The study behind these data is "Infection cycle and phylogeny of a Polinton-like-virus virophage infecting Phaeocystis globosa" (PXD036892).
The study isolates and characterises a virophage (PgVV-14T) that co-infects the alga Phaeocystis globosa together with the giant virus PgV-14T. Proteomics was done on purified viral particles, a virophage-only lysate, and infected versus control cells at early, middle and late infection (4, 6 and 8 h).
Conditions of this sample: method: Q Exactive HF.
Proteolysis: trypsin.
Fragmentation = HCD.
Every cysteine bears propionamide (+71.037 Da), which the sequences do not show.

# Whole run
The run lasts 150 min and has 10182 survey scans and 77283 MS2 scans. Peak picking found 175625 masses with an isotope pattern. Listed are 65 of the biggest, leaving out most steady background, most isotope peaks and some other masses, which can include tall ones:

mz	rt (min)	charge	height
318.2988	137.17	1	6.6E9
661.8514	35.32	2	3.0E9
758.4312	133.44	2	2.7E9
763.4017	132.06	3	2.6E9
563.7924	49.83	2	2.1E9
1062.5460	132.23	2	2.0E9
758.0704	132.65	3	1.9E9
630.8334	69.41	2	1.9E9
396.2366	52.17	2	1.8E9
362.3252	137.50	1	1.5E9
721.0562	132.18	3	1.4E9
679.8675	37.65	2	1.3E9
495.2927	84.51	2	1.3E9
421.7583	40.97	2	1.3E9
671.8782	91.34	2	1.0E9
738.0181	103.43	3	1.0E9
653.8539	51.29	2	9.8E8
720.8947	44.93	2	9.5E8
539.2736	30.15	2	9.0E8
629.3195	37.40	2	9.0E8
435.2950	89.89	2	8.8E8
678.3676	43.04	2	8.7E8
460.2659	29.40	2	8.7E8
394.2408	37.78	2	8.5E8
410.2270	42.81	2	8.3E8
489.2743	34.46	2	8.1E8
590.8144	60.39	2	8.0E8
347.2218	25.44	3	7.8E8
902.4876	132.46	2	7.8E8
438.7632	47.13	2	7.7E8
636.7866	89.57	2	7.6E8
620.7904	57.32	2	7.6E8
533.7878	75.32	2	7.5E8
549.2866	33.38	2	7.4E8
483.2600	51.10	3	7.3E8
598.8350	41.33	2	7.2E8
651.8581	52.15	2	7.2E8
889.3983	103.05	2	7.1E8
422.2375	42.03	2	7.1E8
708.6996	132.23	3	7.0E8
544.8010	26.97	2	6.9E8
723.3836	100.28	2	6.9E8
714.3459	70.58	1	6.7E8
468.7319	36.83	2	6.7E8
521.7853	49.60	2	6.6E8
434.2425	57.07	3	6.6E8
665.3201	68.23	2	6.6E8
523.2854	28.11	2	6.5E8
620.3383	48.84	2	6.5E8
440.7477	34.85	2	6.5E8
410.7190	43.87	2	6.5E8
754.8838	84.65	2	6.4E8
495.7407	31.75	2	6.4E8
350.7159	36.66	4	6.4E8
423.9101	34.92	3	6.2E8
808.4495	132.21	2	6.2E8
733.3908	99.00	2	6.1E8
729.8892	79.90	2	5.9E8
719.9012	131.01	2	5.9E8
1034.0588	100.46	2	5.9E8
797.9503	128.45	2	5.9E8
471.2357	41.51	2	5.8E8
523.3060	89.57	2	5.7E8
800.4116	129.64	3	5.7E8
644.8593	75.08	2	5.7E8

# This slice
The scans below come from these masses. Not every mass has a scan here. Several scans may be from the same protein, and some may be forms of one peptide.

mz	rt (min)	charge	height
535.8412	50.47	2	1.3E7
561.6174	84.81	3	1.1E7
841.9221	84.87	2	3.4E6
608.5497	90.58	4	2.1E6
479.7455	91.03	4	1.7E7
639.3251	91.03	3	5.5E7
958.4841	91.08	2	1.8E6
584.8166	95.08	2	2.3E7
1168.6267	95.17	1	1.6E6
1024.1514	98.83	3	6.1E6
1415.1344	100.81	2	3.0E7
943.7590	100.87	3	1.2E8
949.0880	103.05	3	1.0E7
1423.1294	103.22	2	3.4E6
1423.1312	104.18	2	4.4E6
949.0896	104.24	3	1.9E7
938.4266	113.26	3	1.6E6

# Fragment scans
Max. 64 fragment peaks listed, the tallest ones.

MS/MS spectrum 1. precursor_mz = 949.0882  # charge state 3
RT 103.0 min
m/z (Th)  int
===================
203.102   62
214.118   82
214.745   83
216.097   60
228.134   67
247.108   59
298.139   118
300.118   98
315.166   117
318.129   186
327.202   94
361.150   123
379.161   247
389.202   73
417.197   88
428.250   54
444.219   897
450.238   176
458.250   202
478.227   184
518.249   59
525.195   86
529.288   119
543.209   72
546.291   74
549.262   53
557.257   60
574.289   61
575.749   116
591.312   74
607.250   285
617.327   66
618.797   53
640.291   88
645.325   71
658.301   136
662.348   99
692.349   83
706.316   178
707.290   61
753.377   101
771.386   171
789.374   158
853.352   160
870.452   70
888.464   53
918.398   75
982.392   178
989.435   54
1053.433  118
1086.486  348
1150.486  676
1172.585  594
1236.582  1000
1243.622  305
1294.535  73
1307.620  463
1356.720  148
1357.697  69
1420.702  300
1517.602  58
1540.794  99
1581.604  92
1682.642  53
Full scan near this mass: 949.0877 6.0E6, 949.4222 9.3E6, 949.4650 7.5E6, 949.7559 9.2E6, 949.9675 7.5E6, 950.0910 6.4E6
Assigned peaks: 444.219 = y4, 1150.486 = y10, 1086.486 = y10-CH4SO, 607.250 = y5, 318.129 = b3, 706.316 = y6, 982.392 = y8, 771.386 = b8-H2O, 853.352 = y7, 658.301 = b7-H2O, 298.139 = int PAE, 1053.433 = y9, 575.749 = y10^2, 300.118 = b3-H2O, 1581.604 = y15, 417.197 = b4, 918.398 = y8-CH4SO, 1294.535 = y12, 389.202 = a4, 870.452 = b9-H2O, 203.102 = b2, 557.257 = b6-H2O, 518.249 = b5, 989.435 = y9-CH4SO, 1682.642 = y16, 888.464 = b9
Peptide call: TTDVTGTIVQFTGDDGSPAEM(+15.99)VM(+31.99)PGDR
How sure: 90%

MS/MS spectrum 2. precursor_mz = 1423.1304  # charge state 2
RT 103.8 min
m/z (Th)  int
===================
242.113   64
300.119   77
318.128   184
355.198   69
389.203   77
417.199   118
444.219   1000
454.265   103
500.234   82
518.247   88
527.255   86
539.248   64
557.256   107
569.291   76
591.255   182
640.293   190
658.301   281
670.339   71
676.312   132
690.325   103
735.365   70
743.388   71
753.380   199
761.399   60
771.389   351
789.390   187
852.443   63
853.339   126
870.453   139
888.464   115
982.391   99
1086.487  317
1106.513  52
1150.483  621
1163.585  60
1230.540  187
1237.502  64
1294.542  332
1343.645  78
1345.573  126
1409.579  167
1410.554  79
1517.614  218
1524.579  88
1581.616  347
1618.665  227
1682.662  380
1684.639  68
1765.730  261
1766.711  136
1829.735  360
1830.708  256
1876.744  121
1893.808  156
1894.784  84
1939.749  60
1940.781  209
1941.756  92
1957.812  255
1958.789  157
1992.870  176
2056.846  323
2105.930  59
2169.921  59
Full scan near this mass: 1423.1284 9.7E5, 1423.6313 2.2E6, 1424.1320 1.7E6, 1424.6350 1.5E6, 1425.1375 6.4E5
Same neutral mass as scan 1, in a different charge state. A modification may sit on another residue here, which would move the fragments between the two sites. Shared peaks include scan 1's b9, y4, y7, y8, y10, y12, y15 and y16.
Assigned peaks: 444.219 = y4, 1150.483 = y10, 1682.662 = y16, 1829.735 = y17, 771.389 = b8-H2O, 1581.616 = y15, 1294.542 = y12, 2056.846 = y19, 1086.487 = y10-CH4SO, 658.301 = b7-H2O, 1765.730 = y17-CH4SO, 1957.812 = y18, 1618.665 = y16-CH4SO, 1517.614 = y15-CH4SO, 1940.781 = y18-NH3, 1230.540 = y12-CH4SO, 789.390 = b8, 318.128 = b3, 591.255 = y5, 1992.870 = b20, 1409.579 = y13, 870.453 = b9-H2O, 676.312 = b7, 853.339 = y7, 1345.573 = y13-CH4SO, 417.199 = b4, 888.464 = b9, 557.256 = b6-H2O, 690.325 = y6, 982.391 = y8, 1524.579 = y14, 518.247 = b5, 527.255 = y5-CH4SO, 500.234 = b5-H2O, 300.119 = b3-H2O, 389.203 = a4, 242.113 = int GSP, 1237.502 = y11, 1939.749 = y18-H2O, 1163.585 = b11, 761.399 = a8, 2105.930 = y20-CH4SO, 2169.921 = y20
Peptide call: TTDVTGTIVQFTGDDGSPAEM(+31.99)VM(+15.99)PGDR
How sure: 90%

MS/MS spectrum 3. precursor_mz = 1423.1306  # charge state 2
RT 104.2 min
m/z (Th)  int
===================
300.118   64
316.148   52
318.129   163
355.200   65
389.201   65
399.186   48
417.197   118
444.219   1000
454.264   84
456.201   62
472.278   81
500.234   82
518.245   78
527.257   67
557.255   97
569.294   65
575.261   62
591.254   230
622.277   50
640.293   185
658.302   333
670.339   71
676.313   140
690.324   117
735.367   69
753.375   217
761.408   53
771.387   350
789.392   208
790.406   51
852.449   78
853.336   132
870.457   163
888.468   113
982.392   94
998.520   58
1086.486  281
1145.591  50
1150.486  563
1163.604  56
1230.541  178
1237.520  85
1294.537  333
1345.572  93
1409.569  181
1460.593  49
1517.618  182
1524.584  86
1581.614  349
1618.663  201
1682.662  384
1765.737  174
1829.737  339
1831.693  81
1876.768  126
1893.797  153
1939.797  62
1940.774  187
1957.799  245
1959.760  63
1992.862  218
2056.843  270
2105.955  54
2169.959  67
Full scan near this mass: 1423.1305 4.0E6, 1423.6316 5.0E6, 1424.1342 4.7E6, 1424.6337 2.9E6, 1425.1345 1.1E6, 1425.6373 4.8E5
Same precursor as scan 2 and at about the same time. The peaks in common include that scan's y13, y14, y15, y16, y17, y18, y19 and y20.
Assigned peaks: 444.219 = y4, 1150.486 = y10, 1682.662 = y16, 771.387 = b8-H2O, 1581.614 = y15, 1829.737 = y17, 1294.537 = y12, 658.302 = b7-H2O, 1086.486 = y10-CH4SO, 2056.843 = y19, 1957.799 = y18, 591.254 = y5, 1992.862 = y19-CH4SO, 789.392 = b8, 1618.663 = y16-CH4SO, 1940.774 = y18-NH3, 1517.618 = y15-CH4SO, 1409.569 = y13, 1230.541 = y12-CH4SO, 1765.737 = y17-CH4SO, 318.129 = b3, 870.457 = b9-H2O, 1893.797 = y18-CH4SO, 676.313 = b7, 417.197 = b4, 690.324 = y6, 888.468 = b9, 557.255 = b6-H2O, 982.392 = y8, 1345.572 = y13-CH4SO, 1524.584 = y14, 1237.520 = y11, 500.234 = b5-H2O, 518.245 = b5, 527.257 = y5-CH4SO, 2169.959 = y20, 389.201 = a4, 300.118 = b3-H2O, 1939.797 = y18-H2O, 575.261 = b6, 998.520 = b10-H2O, 1163.604 = b11, 2105.955 = y20-CH4SO, 761.408 = a8, 316.148 = int TDV, 1145.591 = b11-H2O, 1460.593 = y14-CH4SO, 399.186 = b4-H2O
Peptide call: TTDVTGTIVQFTGDDGSPAEM(+31.99)VM(+15.99)PGDR
How sure: 85%

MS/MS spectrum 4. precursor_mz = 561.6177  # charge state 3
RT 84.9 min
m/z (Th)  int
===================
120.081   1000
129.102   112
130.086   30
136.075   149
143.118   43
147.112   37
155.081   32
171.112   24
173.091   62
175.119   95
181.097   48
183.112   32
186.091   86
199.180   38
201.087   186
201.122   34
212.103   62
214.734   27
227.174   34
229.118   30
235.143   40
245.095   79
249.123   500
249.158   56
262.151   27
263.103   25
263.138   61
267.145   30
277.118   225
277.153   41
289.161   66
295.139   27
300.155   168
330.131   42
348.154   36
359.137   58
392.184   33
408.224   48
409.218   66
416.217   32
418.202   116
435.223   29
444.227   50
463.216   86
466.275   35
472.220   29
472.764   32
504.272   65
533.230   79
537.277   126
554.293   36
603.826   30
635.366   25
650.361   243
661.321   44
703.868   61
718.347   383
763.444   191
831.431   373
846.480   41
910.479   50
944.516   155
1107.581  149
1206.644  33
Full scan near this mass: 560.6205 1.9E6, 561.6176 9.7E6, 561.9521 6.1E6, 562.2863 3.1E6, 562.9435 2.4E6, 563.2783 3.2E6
Assigned peaks: 120.081 = imm. F, 249.123 = a2, 718.347 = y7, 831.431 = y8, 277.118 = b2, 201.087 = int EA, 300.155 = int AEV, 944.516 = y9, 136.075 = imm. Y, 1107.581 = y10, 418.202 = y4, 175.119 = y1, 463.216 = int AEVY, 533.230 = y5, 289.161 = y3, 173.091 = int EA-CO, 703.868 = y13^2, 263.138 = int VY, 249.158 = int YI-CO, 661.321 = y6, 143.118 = int LG-CO, 330.131 = int EAE, 277.153 = int YI, 235.143 = int VY-CO, 199.180 = int IL-CO, 348.154 = b3, 554.293 = y10^2, 227.174 = int IL, 201.122 = int EV-CO, 1206.644 = y11, 392.184 = int EVY, 472.764 = y9^2, 416.217 = y8^2, 603.826 = y11^2, 229.118 = int EV, 171.112 = int LG
Peptide call: FEAEVYILGKDEGGR
How sure: 99%

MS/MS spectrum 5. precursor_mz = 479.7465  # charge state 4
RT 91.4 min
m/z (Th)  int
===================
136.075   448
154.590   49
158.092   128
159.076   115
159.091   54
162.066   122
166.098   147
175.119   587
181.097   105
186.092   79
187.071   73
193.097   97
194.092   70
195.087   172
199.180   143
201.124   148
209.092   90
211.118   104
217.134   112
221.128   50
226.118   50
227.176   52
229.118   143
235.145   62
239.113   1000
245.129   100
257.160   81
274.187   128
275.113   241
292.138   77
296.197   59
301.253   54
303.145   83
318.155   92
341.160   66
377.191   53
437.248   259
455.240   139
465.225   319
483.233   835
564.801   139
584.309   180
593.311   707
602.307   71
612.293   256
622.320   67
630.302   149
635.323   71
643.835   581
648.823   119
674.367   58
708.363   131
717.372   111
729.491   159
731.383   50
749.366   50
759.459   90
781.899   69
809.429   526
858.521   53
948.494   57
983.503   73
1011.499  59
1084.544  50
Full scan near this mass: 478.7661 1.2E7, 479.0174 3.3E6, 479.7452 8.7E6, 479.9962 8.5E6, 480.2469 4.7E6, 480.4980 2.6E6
Assigned peaks: 239.113 = b2, 483.233 = b4, 593.311 = y9^2, 175.119 = y1, 643.835 = y10^2, 809.429 = y6, 136.075 = imm. Y, 465.225 = b4-H2O, 437.248 = y3, 612.293 = b5-H2O, 630.302 = b5, 564.801 = y8^2, 455.240 = a4, 708.363 = y11-H2O^2, 158.092 = y1-NH3, 274.187 = y2, 159.076 = int TG, 217.134 = int PF-CO, 717.372 = y11^2, 211.118 = a2, 245.129 = int PF, 318.155 = b3-H2O, 257.160 = y2-NH3, 635.323 = y10-NH3^2, 602.307 = a5, 781.899 = y12-H2O^2, 948.494 = y7-NH3, 377.191 = int GYR, 226.118 = int PQ
Peptide call: HTPFFTGYRPQFYVR
How sure: 99%

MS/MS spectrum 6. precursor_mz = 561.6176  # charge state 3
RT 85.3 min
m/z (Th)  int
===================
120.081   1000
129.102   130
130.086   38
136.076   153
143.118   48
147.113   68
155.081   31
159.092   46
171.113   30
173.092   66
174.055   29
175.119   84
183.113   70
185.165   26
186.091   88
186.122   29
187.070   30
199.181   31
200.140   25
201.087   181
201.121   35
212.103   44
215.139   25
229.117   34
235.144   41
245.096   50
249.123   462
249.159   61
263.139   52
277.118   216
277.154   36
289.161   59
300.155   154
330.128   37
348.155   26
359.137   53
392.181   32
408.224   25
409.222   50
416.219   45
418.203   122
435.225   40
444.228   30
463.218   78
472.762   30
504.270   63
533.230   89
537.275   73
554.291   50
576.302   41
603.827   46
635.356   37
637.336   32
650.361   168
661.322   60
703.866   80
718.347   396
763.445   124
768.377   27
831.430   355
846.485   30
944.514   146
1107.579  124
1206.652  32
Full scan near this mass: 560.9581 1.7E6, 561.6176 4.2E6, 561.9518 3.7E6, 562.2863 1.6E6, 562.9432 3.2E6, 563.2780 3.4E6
The same precursor as scan 4 and at about the same time. Recurring here: that scan's y8^2, y9, y9^2, y10, y10^2, y11, y11^2 and y13^2.
Assigned peaks: 120.081 = imm. F, 249.123 = a2, 718.347 = y7, 831.430 = y8, 277.118 = b2, 201.087 = int EA, 300.155 = int AEV, 136.076 = imm. Y, 944.514 = y9, 1107.579 = y10, 418.203 = y4, 533.230 = y5, 175.119 = y1, 703.866 = y13^2, 463.218 = int AEVY, 173.092 = int EA-CO, 249.159 = int YI-CO, 661.322 = y6, 289.161 = y3, 263.139 = int VY, 554.291 = y10^2, 143.118 = int LG-CO, 603.827 = y11^2, 416.219 = y8^2, 235.144 = int VY-CO, 330.128 = int EAE, 277.154 = int YI, 229.117 = int EV, 1206.652 = y11, 392.181 = int EVY, 472.762 = y9^2, 171.113 = int LG, 187.070 = int EG, 186.122 = int GK, 348.155 = b3
Peptide call: FEAEVYILGKDEGGR
How sure: 99%

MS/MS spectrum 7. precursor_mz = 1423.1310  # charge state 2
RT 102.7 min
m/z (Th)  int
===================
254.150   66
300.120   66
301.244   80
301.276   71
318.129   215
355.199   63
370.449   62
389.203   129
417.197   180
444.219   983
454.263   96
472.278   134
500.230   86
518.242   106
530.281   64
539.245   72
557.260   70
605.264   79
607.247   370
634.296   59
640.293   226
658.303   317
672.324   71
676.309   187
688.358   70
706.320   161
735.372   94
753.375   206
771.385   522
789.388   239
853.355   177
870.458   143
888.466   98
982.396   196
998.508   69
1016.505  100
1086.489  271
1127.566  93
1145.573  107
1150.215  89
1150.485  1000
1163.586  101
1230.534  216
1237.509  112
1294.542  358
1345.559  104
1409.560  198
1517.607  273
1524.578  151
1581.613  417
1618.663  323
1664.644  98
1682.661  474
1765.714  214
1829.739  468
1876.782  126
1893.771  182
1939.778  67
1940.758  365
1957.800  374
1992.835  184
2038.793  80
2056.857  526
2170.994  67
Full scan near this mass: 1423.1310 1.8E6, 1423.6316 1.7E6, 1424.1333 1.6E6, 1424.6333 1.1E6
The same precursor as scan 3. A modification may sit on another residue here, which would move the fragments between the two sites. Recurring here: that scan's y12, y13, y14, y15, y16, y17, y18 and y19.
Assigned peaks: 1150.485 = y10, 444.219 = y4, 2056.857 = y19, 771.385 = b8-H2O, 1682.661 = y16, 1829.739 = y17, 1581.613 = y15, 1957.800 = y18, 607.247 = y5, 1940.758 = y18-NH3, 1294.542 = y12, 1618.663 = y16-CH4SO, 658.303 = b7-H2O, 1517.607 = y15-CH4SO, 1086.489 = y10-CH4SO, 789.388 = b8, 1230.534 = y12-CH4SO, 318.129 = b3, 1409.560 = y13, 982.396 = y8, 676.309 = b7, 417.197 = b4, 853.355 = y7, 706.320 = y6, 1524.578 = y14, 870.458 = b9-H2O, 389.203 = a4, 1237.509 = y11, 1145.573 = b11-H2O, 518.242 = b5, 1345.559 = y13-CH4SO, 1163.586 = b11, 1664.644 = y16-H2O, 888.466 = b9, 500.230 = b5-H2O, 557.260 = b6-H2O, 998.508 = b10-H2O, 1939.778 = y18-H2O, 300.120 = b3-H2O
Peptide call: TTDVTGTIVQFTGDDGSPAEM(+15.99)VM(+31.99)PGDR
How sure: 90%

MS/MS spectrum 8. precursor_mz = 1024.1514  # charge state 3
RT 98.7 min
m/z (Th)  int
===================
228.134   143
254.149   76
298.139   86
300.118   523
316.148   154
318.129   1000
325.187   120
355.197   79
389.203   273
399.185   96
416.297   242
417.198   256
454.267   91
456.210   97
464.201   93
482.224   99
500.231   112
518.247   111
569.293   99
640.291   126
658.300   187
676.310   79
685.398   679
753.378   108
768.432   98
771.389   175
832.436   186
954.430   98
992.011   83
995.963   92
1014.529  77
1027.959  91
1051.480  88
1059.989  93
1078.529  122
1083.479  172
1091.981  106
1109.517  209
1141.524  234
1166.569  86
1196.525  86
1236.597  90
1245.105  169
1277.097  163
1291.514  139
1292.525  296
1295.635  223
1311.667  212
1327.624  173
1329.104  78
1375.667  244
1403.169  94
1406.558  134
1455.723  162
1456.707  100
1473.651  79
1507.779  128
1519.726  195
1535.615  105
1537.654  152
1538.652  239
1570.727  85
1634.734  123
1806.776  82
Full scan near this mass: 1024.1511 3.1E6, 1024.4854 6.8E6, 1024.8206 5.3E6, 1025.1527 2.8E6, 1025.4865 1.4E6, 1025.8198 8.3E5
Compared with scan 7, this peptide measures about 225.18 Da heavier. Recurring here: that scan's b3, b4, b5 and b7. Moved by the same mass: scan 7's y5 to 832.436 (y7 here), y7 to 1078.529 (y9 here), y10 to 1375.667 (y12 here), y12 to 1519.726 (y14 here), y13 to 1634.734 (y15 here).
Assigned peaks: 318.129 = b3, 685.398 = y6, 300.118 = b3-H2O, 389.203 = a4, 417.198 = b4, 1375.667 = y12, 416.297 = y3, 1141.524 = y21^2, 1311.667 = y12-CH4SO, 1109.517 = y21-CH4SO^2, 1519.726 = y14, 658.300 = b7-H2O, 832.436 = y7, 771.389 = b8-H2O, 1327.624 = y25^2, 1083.479 = y20-NH3^2, 1245.105 = y24-CH4SO^2, 1277.097 = y24^2, 1455.723 = y14-CH4SO, 316.148 = int TDV, 228.134 = int VQ, 1634.734 = y15, 1078.529 = y9, 500.231 = b5-H2O, 518.247 = b5, 1091.981 = y20^2, 954.430 = y18^2, 768.432 = y7-CH4SO, 399.185 = b4-H2O, 1059.989 = y20-CH4SO^2, 995.963 = y19-CH4SO^2, 1027.959 = y19^2, 298.139 = int PAE, 1806.776 = y17, 676.310 = b7
Peptide call: TTDVTGTIVQFTGDDGSPAEM(+15.99)VM(+15.99)PGDRIK
How sure: 99%

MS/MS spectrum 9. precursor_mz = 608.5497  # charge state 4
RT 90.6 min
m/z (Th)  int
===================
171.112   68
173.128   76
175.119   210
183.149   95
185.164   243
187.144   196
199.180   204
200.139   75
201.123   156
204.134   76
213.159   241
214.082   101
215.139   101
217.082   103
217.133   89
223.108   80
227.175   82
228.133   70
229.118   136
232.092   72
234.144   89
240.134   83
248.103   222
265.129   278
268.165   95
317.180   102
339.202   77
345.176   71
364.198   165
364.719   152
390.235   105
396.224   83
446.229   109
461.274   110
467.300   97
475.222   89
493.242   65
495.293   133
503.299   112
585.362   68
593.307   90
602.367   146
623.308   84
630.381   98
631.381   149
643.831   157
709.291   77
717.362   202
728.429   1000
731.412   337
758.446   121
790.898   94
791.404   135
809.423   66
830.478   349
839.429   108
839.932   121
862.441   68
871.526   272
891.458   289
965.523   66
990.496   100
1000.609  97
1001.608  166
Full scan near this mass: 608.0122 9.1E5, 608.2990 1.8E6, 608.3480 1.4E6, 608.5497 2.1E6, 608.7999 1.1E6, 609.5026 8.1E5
Assigned peaks: 175.119 = y1, 717.362 = y11^2, 643.831 = y10^2, 791.404 = y12^2 13C, 839.932 = y13^2 13C, 839.429 = y13^2, 217.082 = a2, 790.898 = y12^2, 593.307 = y9^2, 965.523 = y7, 809.423 = y6
Peptide call: DEGGRHTPFFTGYRPQFYVR at M+1
How sure: 90%

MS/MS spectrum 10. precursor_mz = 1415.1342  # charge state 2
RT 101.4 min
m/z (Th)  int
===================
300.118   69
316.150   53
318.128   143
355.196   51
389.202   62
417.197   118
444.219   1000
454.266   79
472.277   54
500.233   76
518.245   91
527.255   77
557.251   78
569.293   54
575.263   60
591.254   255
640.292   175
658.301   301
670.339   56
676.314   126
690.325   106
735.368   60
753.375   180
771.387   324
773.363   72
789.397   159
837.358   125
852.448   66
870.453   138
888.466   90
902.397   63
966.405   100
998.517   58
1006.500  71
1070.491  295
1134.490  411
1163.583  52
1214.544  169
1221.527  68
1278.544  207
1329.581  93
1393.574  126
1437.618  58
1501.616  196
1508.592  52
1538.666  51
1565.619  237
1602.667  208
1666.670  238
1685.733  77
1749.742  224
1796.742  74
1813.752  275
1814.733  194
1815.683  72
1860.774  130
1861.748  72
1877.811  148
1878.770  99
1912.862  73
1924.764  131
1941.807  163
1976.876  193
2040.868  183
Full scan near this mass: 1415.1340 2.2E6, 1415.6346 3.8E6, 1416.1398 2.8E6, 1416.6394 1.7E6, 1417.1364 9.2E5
Relative to scan 1, this peptide measures about 15.99 Da lighter. Shared peaks include that scan's b3, b4, b5, b9 and y4. Shifted by that mass: that scan's y5 to 591.254, y6 to 690.325, y7 to 837.358, y8 to 966.405, y10 to 1134.490.
Assigned peaks: 444.219 = y4, 1134.490 = y10, 771.387 = b8-H2O, 658.301 = b7-H2O, 1070.491 = y10-CH4SO, 1813.752 = y17, 591.254 = y5, 1666.670 = y16, 1565.619 = y15, 1749.742 = y17-CH4SO, 1602.667 = y16-CH4SO, 1278.544 = y12, 1501.616 = y15-CH4SO, 1976.876 = y19-CH4SO, 2040.868 = y19, 1214.544 = y12-CH4SO, 1941.807 = y18, 789.397 = b8, 318.128 = b3, 870.453 = b9-H2O, 1924.764 = y18-NH3, 676.314 = b7, 1393.574 = y13, 837.358 = y7, 417.197 = b4, 690.325 = y6, 966.405 = y8, 1329.581 = y13-CH4SO, 518.245 = b5, 888.466 = b9, 557.251 = b6-H2O, 527.255 = y5-CH4SO, 500.233 = b5-H2O, 773.363 = y7-CH4SO, 300.118 = b3-H2O, 1221.527 = y11, 902.397 = y8-CH4SO, 389.202 = a4, 575.263 = b6, 998.517 = b10-H2O, 316.150 = int TDV, 1508.592 = y14, 1163.583 = b11
Peptide call: TTDVTGTIVQFTGDDGSPAEM(+15.99)VM(+15.99)PGDR
How sure: 99%

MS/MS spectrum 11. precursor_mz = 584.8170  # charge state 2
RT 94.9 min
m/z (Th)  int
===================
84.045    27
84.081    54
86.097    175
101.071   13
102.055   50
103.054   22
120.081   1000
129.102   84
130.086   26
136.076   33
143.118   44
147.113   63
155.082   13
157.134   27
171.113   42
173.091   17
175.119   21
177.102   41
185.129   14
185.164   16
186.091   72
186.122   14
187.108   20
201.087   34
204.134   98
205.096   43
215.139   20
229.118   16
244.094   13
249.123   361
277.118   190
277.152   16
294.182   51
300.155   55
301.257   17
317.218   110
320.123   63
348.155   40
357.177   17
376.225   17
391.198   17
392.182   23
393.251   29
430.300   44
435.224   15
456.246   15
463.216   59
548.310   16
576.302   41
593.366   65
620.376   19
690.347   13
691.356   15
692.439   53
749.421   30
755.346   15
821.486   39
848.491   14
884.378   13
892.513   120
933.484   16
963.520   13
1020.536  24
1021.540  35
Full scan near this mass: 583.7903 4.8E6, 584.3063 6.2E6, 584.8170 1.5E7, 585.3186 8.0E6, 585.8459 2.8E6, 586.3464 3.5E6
Against scan 6, the neutral mass is about 514.21 Da lighter. The peaks in common include scan 6's b2 and b3. Moved by the same mass: scan 6's y6 to 147.113 (y1 here), y7 to 204.134 (y2 here), y8 to 317.218 (y3 here), y9 to 430.300 (y4 here), y10 to 593.366 (y5 here).
Assigned peaks: 120.081 = imm. F, 249.123 = a2, 277.118 = b2, 86.097 = imm. L/I, 892.513 = y8, 317.218 = y3, 204.134 = y2, 129.102 = y1-H2O, 593.366 = y5, 147.113 = y1, 463.216 = int AEVY, 300.155 = int AEV, 84.081 = imm. K-NH3, 692.439 = y6, 102.055 = imm. E, 430.300 = y4, 143.118 = int LG-CO, 171.113 = int LG, 576.302 = prec-NH3^2, 348.155 = b3, 201.087 = int EA, 136.076 = imm. Y, 84.045 = imm. E-H2O, 130.086 = y1-NH3, 392.182 = int EVY, 187.108 = y2-NH3, 376.225 = int VYI, 173.091 = int EA-CO, 229.118 = int EV, 277.152 = int YI, 186.122 = y2-H2O
Peptide call: FEAEVYILGK
How sure: 99%
Probably mixed in: FGDVENIVFK [z=2] - 205.096 = b2, 294.182 = y2, 320.123 = b3, 393.251 = y3, 620.376 = y5, 749.421 = y6, 848.491 = y7, 963.520 = y8, 1020.536 = y9

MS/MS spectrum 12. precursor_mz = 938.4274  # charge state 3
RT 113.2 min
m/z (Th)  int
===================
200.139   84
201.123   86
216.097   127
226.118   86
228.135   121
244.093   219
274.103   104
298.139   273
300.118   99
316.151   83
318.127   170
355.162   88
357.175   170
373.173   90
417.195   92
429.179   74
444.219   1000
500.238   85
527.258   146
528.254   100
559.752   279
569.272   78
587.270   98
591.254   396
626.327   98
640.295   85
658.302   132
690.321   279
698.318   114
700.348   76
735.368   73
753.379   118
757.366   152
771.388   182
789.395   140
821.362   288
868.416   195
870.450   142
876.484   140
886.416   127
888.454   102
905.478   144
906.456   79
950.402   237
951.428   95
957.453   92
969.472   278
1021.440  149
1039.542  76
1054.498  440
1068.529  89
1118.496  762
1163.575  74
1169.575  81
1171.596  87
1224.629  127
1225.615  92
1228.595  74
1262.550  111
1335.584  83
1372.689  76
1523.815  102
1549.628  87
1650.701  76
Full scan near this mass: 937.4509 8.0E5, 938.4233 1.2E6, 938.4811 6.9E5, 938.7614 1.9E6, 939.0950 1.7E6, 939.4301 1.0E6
Compared with scan 10, the neutral mass is about 15.99 Da lighter. Shared peaks include that scan's b3, b4, b8, b9, b11, y4, y5 and y6. Shifted by that mass: that scan's y7 to 821.362, y8 to 950.402, y10 to 1118.496, y12 to 1262.550, y15 to 1549.628.
Assigned peaks: 444.219 = y4, 1118.496 = y10, 1054.498 = y10-CH4SO, 591.254 = y5, 821.362 = y7, 559.752 = y10^2, 690.321 = y6, 298.139 = int PAE, 950.402 = y8, 771.388 = b8-H2O, 318.127 = b3, 757.366 = y7-CH4SO, 1021.440 = y9, 527.258 = y5-CH4SO, 870.450 = b9-H2O, 789.395 = b8, 658.302 = b7-H2O, 228.135 = int VQ, 1262.550 = y12, 274.103 = int TGD, 888.454 = b9, 300.118 = b3-H2O, 626.327 = y6-CH4SO, 417.195 = b4, 373.173 = int DVTG, 1549.628 = y15, 201.123 = int VT, 500.238 = b5-H2O, 200.139 = int VQ-CO, 316.151 = int TDV, 429.179 = int PAEM, 1163.575 = b11
Peptide call: TTDVTGTIVQFTGDDGSPAEMVM(+15.99)PGDR
How sure: 99%

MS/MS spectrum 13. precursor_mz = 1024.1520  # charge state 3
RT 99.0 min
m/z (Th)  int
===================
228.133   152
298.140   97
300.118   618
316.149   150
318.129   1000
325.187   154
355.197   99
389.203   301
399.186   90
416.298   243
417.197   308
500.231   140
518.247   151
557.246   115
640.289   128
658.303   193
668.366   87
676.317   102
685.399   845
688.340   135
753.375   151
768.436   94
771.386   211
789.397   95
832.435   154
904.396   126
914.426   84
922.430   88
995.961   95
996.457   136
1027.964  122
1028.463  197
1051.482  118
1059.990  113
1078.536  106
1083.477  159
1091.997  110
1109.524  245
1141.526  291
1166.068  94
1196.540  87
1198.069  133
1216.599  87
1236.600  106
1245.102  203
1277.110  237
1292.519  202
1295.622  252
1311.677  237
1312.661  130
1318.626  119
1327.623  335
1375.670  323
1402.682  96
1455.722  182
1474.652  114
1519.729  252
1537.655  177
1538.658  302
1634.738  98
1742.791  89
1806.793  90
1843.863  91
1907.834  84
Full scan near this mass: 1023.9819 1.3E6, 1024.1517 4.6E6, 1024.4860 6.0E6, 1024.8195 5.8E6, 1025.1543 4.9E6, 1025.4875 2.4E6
The same precursor as scan 8 and at about the same time. The peaks in common include scan 8's y14, y15, y17, y19^2, y20^2, y21^2, y24^2 and y25^2.
Assigned peaks: 318.129 = b3, 685.399 = y6, 300.118 = b3-H2O, 1327.623 = y25^2, 1375.670 = y12, 417.197 = b4, 389.203 = a4, 1141.526 = y21^2, 1295.622 = y25-CH4SO^2, 1519.729 = y14, 1109.524 = y21-CH4SO^2, 416.298 = y3, 1277.110 = y24^2, 1311.677 = y12-CH4SO, 771.386 = b8-H2O, 1245.102 = y24-CH4SO^2, 1028.463 = y19^2 13C, 658.303 = b7-H2O, 1455.722 = y14-CH4SO, 1083.477 = y20-NH3^2, 832.435 = y7, 228.133 = int VQ, 518.247 = b5, 316.149 = int TDV, 500.231 = b5-H2O, 996.457 = y19-CH4SO^2 13C, 688.340 = y12^2, 1198.069 = y22^2, 1027.964 = y19^2, 1318.626 = y25-H2O^2, 1059.990 = y20-CH4SO^2, 1091.997 = y20^2, 1078.536 = y9, 676.317 = b7, 1634.738 = y15, 298.140 = int PAE, 789.397 = b8, 995.961 = y19-CH4SO^2, 768.436 = y7-CH4SO, 1166.068 = y22-CH4SO^2, 1806.793 = y17, 399.186 = b4-H2O, 1742.791 = y17-CH4SO, 668.366 = y6-NH3, 1907.834 = y18
Peptide call: TTDVTGTIVQFTGDDGSPAEM(+15.99)VM(+15.99)PGDRIK
How sure: 99%

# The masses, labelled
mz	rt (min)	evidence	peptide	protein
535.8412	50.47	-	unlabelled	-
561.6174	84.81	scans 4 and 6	FEAEVYILGKDEGGR	tufA
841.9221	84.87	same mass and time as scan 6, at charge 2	FEAEVYILGKDEGGR	tufA
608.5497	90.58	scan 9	DEGGRHTPFFTGYRPQFYVR at M+1	tufA
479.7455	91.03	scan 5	HTPFFTGYRPQFYVR	tufA
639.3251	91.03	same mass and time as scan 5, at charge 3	HTPFFTGYRPQFYVR	tufA
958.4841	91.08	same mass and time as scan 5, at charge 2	HTPFFTGYRPQFYVR	tufA
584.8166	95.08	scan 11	FEAEVYILGK	tufA
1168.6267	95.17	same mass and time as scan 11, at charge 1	FEAEVYILGK	tufA
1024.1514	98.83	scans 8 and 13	TTDVTGTIVQFTGDDGSPAEM(+15.99)VM(+15.99)PGDRIK	tufA
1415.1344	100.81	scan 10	TTDVTGTIVQFTGDDGSPAEM(+15.99)VM(+15.99)PGDR	tufA
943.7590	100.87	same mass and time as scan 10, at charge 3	TTDVTGTIVQFTGDDGSPAEM(+15.99)VM(+15.99)PGDR	tufA
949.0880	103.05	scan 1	TTDVTGTIVQFTGDDGSPAEM(+15.99)VM(+31.99)PGDR	tufA
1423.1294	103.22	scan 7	TTDVTGTIVQFTGDDGSPAEM(+15.99)VM(+31.99)PGDR	tufA
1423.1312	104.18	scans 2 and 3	TTDVTGTIVQFTGDDGSPAEM(+31.99)VM(+15.99)PGDR	tufA
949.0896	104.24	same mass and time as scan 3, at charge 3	TTDVTGTIVQFTGDDGSPAEM(+31.99)VM(+15.99)PGDR	tufA
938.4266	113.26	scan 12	TTDVTGTIVQFTGDDGSPAEMVM(+15.99)PGDR	tufA

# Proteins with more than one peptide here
- Scans 1, 2, 3, 4, 5, 6, 7, 8, 9, 10, 11, 12 and 13: 6 peptides of Elongation factor Tu, chloroplastic (tufA, R9ZS77, Phaeocystis globosa). These scans cover residues 314-372 of its 408 residues.